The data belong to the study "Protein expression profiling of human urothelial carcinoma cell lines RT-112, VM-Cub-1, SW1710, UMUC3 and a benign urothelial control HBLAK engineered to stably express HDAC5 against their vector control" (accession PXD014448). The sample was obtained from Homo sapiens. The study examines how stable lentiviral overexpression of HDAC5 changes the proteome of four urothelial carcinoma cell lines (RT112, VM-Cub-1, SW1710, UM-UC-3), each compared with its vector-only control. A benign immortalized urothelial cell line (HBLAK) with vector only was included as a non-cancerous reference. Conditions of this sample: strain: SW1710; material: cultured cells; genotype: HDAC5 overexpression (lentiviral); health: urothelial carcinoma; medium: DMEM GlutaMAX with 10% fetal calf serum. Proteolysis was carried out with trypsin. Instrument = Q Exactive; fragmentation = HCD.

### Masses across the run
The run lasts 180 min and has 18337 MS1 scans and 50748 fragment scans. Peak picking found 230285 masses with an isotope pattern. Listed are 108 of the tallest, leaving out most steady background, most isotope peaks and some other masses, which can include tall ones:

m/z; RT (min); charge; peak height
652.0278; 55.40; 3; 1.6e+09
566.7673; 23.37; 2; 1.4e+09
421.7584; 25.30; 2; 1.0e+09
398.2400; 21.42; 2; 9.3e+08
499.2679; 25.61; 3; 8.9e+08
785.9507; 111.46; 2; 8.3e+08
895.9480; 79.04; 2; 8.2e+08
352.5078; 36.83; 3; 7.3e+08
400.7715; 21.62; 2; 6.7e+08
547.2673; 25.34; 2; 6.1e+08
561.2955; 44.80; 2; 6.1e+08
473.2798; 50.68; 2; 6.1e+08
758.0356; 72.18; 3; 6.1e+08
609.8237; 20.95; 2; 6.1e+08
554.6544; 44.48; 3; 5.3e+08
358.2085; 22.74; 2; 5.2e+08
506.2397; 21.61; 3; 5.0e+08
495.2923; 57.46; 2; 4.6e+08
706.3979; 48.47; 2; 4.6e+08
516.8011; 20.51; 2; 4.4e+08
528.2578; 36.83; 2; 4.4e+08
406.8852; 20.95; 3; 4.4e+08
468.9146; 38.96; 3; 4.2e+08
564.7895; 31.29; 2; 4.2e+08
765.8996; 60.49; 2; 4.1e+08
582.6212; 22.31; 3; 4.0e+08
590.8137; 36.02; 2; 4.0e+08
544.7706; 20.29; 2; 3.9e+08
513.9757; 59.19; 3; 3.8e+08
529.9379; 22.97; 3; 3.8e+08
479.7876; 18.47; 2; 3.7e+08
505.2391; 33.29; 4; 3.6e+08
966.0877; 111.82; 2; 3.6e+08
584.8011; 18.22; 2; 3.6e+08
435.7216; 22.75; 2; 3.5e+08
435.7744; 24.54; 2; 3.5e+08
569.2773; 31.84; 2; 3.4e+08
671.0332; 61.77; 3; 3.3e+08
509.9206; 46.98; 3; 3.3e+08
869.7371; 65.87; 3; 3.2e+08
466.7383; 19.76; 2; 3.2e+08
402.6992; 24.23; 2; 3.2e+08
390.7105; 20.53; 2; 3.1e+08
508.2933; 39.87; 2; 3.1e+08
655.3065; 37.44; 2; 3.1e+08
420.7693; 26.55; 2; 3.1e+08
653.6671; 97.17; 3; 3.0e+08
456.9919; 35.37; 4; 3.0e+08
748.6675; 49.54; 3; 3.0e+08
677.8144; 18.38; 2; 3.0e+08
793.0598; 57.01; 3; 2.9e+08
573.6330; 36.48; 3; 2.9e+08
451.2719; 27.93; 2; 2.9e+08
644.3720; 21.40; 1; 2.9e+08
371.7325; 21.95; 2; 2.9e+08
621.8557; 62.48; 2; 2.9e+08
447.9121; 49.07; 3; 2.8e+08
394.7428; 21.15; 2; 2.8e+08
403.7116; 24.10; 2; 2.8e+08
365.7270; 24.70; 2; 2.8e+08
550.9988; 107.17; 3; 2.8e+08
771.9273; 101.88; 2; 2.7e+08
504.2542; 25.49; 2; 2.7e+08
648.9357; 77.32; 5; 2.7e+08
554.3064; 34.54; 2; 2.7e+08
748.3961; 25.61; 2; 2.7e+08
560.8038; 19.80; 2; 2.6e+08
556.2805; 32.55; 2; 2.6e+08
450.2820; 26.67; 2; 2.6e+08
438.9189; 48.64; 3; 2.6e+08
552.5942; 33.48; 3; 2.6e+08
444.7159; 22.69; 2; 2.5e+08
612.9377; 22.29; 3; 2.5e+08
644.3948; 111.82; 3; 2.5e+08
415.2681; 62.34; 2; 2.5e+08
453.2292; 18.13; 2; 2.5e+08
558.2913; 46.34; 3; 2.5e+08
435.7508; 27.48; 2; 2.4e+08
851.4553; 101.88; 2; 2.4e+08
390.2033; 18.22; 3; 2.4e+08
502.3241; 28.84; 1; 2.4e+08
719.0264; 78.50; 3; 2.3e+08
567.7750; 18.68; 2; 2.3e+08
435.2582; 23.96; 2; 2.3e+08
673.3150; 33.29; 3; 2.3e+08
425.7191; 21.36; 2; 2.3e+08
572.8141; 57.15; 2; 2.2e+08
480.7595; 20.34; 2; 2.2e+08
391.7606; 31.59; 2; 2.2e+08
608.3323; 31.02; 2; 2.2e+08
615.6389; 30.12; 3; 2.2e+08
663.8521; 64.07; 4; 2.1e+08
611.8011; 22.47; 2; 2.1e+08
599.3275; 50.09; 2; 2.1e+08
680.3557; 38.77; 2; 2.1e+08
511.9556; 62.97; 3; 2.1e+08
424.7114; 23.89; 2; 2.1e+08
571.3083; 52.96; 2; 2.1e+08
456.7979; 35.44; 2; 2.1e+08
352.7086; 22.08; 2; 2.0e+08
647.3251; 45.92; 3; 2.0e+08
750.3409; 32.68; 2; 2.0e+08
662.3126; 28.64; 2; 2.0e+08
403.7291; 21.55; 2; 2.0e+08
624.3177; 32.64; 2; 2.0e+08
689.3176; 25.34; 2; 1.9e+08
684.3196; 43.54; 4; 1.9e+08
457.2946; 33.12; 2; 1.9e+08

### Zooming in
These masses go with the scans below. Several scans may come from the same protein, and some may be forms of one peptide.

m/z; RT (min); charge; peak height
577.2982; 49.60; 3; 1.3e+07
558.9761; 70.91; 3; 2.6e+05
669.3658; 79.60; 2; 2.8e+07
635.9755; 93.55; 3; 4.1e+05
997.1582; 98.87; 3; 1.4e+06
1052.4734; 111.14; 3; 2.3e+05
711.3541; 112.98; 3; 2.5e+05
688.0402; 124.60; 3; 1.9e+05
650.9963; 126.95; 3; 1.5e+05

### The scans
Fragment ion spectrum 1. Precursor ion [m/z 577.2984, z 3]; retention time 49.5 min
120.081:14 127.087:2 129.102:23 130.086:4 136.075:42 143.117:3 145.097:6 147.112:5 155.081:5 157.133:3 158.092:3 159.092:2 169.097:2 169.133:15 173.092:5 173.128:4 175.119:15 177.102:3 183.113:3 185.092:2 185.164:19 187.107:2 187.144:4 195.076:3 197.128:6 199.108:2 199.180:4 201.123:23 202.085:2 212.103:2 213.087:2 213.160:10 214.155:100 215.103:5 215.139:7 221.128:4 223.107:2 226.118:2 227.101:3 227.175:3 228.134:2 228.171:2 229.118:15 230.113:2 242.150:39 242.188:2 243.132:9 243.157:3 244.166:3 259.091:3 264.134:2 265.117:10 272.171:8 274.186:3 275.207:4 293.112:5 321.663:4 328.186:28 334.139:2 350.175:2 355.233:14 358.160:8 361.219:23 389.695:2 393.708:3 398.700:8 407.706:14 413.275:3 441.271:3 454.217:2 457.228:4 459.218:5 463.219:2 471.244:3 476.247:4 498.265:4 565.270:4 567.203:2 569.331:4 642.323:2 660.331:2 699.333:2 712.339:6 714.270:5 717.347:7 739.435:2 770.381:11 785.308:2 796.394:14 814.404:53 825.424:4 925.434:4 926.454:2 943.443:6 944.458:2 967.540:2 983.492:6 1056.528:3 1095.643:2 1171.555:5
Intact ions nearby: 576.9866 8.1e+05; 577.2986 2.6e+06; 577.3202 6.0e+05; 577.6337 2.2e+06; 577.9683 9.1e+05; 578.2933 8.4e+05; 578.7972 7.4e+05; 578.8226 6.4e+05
Best hit: LQM(+15.99)AEKLGAAAGFNYK as its M+2 isotope, 30%
From: Quinone oxidoreductase PIG3 (TP53I3, Q53FA7), if the peptide is right
Fragment annotation: 120.08 (imm. F); 129.10 (y1-H2O); 130.09 (y1-NH3); 136.08 (imm. Y); 147.11 (y1); 214.16 (a2); 242.15 (b2); 350.18 (y6++); 471.24 (b9-NH3++); 770.38 (y7)

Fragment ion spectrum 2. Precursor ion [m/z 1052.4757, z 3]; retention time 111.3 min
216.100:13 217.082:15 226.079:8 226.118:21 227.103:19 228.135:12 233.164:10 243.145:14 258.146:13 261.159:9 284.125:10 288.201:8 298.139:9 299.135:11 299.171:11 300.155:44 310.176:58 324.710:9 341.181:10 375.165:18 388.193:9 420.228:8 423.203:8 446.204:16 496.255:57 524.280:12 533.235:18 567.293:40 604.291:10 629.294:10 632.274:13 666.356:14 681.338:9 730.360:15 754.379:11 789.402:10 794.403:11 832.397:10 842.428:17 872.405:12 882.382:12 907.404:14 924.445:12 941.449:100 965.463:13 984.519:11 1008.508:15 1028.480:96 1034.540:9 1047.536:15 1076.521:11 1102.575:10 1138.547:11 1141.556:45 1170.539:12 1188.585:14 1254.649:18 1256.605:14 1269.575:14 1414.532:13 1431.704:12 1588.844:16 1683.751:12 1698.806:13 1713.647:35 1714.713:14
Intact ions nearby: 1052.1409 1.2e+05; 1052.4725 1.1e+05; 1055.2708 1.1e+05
Best hit: AEVSDSGSYYC(+57.02)HVEEWLLSPNYAWYK as its M+2 isotope, 90%
From: Immunoglobulin superfamily member 3 (IGSF3, O75054)
Fragment annotation: 299.14 (internal SPN); 300.16 (b3); 310.18 (y2); 375.17 (internal PNY); 446.20 (internal PNYA); 496.26 (y3); 567.29 (y4); 730.36 (y5); 941.45 (y7); 1028.48 (y8); 1141.56 (y9); 1254.65 (y10); 1698.81 (y13); 1713.65 (b15)

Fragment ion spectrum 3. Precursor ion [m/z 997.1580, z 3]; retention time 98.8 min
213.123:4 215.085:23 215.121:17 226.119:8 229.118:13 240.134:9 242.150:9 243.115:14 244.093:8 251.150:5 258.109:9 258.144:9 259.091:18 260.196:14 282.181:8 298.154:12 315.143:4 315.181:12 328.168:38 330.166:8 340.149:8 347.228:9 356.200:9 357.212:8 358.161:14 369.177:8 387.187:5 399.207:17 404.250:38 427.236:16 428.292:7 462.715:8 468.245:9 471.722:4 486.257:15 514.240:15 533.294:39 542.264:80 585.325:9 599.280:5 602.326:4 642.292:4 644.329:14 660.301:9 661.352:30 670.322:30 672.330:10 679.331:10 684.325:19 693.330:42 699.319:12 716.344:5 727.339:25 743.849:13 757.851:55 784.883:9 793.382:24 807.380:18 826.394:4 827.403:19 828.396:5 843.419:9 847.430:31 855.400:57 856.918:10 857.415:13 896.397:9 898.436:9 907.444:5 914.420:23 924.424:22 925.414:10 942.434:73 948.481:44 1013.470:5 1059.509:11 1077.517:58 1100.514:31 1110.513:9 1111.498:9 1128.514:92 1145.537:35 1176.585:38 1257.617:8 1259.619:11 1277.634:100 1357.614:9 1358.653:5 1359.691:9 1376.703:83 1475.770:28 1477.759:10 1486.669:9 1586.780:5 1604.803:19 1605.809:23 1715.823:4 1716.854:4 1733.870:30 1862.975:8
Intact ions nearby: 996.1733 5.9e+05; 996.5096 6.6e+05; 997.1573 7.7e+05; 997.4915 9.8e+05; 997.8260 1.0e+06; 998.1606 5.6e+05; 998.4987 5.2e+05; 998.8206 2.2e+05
Best hit: none found

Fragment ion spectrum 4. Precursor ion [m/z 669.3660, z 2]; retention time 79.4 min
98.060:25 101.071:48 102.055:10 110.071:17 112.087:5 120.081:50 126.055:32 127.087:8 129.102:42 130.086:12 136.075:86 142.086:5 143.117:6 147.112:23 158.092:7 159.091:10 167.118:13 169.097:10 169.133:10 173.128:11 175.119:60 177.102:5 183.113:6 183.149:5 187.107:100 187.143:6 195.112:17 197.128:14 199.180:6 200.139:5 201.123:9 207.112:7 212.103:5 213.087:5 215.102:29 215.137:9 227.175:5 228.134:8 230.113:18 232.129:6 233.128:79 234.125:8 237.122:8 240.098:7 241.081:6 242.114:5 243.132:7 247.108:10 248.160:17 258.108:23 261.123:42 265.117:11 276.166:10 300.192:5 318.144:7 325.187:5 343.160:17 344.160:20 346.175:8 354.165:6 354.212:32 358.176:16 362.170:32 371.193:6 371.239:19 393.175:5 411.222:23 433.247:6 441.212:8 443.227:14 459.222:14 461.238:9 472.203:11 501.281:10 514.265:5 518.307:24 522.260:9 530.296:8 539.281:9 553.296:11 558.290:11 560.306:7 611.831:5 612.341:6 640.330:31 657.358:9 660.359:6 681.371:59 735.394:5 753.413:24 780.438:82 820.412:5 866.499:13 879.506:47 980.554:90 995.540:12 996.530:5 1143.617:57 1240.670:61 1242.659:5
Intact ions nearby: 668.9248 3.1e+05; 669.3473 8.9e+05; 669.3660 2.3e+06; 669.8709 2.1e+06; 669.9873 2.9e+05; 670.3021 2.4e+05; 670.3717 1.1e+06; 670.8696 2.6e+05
Best hit: PPYTVVYFPVR, 99%
From: Glutathione S-transferase P (GSTP1, P09211)
Fragment annotation: 112.09 (imm. R-NH3); 120.08 (imm. F); 136.08 (imm. Y); 158.09 (y1-NH3); 167.12 (a2); 169.13 (internal PV-CO); 173.13 (internal TV-CO); 175.12 (y1); 177.10 (b2-H2O); 183.11 (internal TV-H2O); 195.11 (b2); 197.13 (internal PV); 201.12 (internal TV); 233.13 (internal PY-CO); 237.12 (internal YT-CO); 247.11 (internal YT-H2O); 261.12 (internal PY); 265.12 (internal YT); 300.19 (internal TVV); 344.16 (internal PYT-H2O); 354.21 (y3-NH3); 358.18 (b3); 362.17 (internal PYT); 371.24 (y3); 441.21 (b4-H2O); 459.22 (b4); 461.24 (internal PYTV); 501.28 (y4-NH3); 518.31 (y4); 530.30 (a5); 558.29 (b5); 560.31 (internal PYTVV); 611.83 (y10-H2O++); 657.36 (b6); 660.36 (p-H2O++); 681.37 (y5); 780.44 (y6); 879.51 (y7); 980.55 (y8); 1143.62 (y9); 1240.67 (y10)

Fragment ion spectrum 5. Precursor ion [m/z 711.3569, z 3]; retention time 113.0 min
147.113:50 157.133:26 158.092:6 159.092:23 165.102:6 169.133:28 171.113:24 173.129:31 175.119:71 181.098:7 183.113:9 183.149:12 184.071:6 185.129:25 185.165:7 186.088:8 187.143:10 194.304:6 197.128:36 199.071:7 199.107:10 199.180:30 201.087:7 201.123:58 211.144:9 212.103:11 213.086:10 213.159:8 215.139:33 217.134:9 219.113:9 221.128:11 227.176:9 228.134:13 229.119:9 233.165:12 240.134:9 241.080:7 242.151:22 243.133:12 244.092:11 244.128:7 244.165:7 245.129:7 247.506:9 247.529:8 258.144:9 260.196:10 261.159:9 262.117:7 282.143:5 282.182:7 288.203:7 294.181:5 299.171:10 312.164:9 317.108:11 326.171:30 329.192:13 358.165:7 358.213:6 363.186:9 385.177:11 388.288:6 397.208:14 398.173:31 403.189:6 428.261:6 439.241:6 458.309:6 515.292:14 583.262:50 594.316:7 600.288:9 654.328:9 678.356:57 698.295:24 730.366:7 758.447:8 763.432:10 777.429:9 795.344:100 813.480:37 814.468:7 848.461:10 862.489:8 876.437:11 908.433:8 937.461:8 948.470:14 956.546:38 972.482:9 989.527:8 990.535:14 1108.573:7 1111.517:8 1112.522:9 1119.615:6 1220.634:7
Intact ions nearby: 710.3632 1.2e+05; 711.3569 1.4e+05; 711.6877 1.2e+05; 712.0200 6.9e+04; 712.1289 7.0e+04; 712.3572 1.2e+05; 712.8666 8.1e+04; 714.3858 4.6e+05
Best hit: SLDKFIEDYLLPDTC(+57.02)FR, 90%
From: 2'-5'-oligoadenylate synthase 1 (OAS1, P00973)
Fragment annotation: 158.09 (y1-NH3); 173.13 (a2); 175.12 (y1); 183.11 (b2-H2O); 201.12 (b2); 326.17 (internal LPD); 398.17 (y6++); 583.26 (y4); 698.30 (y5); 795.34 (y6); 908.43 (y7); 948.47 (b8); 1111.52 (b9); 1112.52 (b9 iso1)

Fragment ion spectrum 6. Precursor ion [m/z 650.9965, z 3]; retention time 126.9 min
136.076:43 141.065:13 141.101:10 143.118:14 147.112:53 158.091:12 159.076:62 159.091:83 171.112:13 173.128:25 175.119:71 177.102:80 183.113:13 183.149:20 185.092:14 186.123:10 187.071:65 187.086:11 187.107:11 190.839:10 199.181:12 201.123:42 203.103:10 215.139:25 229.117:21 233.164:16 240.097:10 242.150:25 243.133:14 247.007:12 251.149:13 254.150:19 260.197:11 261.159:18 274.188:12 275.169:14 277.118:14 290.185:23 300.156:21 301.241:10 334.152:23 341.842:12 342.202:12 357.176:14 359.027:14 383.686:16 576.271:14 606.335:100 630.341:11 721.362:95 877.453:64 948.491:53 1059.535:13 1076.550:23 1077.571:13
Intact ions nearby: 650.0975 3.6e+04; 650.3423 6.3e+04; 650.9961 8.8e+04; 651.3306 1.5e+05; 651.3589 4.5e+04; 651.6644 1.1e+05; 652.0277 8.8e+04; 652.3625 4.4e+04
Best hit: DALEFWLQAGVDGFQVR, 99%
From: Amino acid transporter heavy chain SLC3A2 (SLC3A2, P08195)
Fragment annotation: 158.09 (y1-NH3); 159.08 (a2); 159.09 (imm. W); 175.12 (y1); 187.07 (b2); 215.14 (internal LE-CO); 242.15 (internal LQ); 243.13 (internal LE); 274.19 (y2); 277.12 (internal EF); 300.16 (b3); 334.15 (internal FW); 576.27 (b5); 606.34 (y5); 721.36 (y6); 877.45 (y8); 948.49 (y9); 1076.55 (y10)

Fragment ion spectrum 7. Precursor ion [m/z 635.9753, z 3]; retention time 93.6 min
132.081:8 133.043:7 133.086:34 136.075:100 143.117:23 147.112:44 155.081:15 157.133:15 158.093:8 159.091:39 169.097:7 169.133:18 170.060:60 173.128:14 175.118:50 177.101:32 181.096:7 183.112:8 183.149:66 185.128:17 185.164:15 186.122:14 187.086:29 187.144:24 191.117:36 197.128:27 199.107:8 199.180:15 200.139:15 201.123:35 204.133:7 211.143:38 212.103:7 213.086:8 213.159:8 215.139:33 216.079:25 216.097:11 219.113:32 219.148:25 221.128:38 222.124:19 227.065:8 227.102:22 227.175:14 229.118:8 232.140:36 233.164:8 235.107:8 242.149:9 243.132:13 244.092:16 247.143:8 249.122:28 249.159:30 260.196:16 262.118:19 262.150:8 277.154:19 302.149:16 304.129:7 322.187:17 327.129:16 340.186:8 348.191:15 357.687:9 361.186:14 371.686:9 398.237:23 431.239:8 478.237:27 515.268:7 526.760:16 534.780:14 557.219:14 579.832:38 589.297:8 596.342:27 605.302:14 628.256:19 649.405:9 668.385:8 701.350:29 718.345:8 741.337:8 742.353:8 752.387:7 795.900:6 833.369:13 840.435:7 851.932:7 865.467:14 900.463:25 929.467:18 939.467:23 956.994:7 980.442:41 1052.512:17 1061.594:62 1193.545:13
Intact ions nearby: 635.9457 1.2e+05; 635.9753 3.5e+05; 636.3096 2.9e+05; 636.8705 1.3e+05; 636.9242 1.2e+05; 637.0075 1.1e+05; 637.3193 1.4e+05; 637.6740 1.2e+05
Best hit: FATFVFNVFDENKDGR, 90%
From: Neuronal calcium sensor 1 (NCS1, P62166)
Fragment annotation: 158.09 (y1-NH3); 175.12 (y1); 191.12 (a2); 219.11 (b2); 232.14 (y2); 302.15 (b3-H2O); 589.30 (y5); 718.35 (y6); 833.37 (y7); 980.44 (y8); 1193.55 (y10)

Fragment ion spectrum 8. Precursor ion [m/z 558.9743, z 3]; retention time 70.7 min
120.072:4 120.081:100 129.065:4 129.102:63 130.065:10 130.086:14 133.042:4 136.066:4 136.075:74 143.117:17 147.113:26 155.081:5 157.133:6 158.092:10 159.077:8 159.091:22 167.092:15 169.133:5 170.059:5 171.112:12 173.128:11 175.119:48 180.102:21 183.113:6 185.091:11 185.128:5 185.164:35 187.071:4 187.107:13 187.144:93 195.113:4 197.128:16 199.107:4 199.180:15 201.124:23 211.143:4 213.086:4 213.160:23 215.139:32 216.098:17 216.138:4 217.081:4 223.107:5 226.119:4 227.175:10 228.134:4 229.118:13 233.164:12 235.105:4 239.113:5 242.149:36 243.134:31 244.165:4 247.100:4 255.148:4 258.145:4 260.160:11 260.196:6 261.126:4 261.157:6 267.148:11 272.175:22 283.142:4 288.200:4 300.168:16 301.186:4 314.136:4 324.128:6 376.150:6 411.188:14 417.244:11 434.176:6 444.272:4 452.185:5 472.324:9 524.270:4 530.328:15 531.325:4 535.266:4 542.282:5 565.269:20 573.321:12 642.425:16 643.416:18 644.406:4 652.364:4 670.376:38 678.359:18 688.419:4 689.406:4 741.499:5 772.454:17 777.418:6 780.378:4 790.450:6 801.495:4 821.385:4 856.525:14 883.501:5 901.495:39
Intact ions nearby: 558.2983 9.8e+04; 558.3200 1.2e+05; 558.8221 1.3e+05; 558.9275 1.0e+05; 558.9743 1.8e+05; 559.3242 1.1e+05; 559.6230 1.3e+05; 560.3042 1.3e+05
Best hit: (+57.02)-HEQILVLDPPTDLK, 35%
From: Vesicle-associated membrane protein-associated protein A (VAPA, Q9P0L0), if the peptide is right
Fragment annotation: 129.10 (y1-H2O); 130.09 (y1-NH3); 147.11 (y1); 167.09 (a1); 260.20 (y2); 283.14 (b4++); 324.13 (b2); 434.18 (b3-H2O); 452.19 (b3); 565.27 (b4); 573.32 (y5); 652.36 (y6-H2O); 670.38 (y6); 678.36 (b5); 777.42 (b6)

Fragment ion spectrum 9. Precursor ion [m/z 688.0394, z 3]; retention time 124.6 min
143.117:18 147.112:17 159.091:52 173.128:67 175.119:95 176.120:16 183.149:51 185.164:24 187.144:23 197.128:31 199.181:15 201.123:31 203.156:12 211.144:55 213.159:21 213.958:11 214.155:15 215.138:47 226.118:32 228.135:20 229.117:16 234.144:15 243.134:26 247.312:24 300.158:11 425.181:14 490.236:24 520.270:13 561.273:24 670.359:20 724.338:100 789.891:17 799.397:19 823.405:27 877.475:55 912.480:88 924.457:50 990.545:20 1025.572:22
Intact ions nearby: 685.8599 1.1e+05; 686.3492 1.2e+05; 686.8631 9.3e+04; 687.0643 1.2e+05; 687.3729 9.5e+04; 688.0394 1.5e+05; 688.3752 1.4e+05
Best hit: LPPQYALELLTVYAWER, 99%
From: 2'-5'-oligoadenylate synthase 1 (OAS1, P00973)
Fragment annotation: 159.09 (imm. W); 173.13 (internal TV-CO); 175.12 (y1); 176.12 (y1 iso1); 183.15 (a2); 187.14 (internal LT-CO); 197.13 (internal LT-H2O); 201.12 (internal TV); 211.14 (b2); 215.14 (internal LT); 226.12 (internal PQ); 243.13 (internal LE); 490.24 (y3); 561.27 (y4); 670.36 (b6); 724.34 (y5); 823.41 (y6); 912.48 (b8); 924.46 (y7); 1025.57 (b9)

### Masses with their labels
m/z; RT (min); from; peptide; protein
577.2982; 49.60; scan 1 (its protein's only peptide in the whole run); LQM(+15.99)AEKLGAAAGFNYK as its M+2 isotope (only a guess); TP53I3, if the peptide is right (rests on one peptide)
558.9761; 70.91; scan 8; (+57.02)-HEQILVLDPPTDLK (only a guess); VAPA, if the peptide is right
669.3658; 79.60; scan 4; PPYTVVYFPVR; GSTP1
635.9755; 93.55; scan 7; FATFVFNVFDENKDGR; NCS1
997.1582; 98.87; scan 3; no label; -
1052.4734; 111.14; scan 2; AEVSDSGSYYC(+57.02)HVEEWLLSPNYAWYK as its M+2 isotope; IGSF3
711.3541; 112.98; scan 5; SLDKFIEDYLLPDTC(+57.02)FR; OAS1
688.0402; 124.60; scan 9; LPPQYALELLTVYAWER; OAS1
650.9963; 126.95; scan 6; DALEFWLQAGVDGFQVR; SLC3A2

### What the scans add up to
- Scans 5 and 9: 2 peptides of 2'-5'-oligoadenylate synthase 1 (OAS1, P00973). These scans cover residues 11-27 and 226-242 of its 400 residues.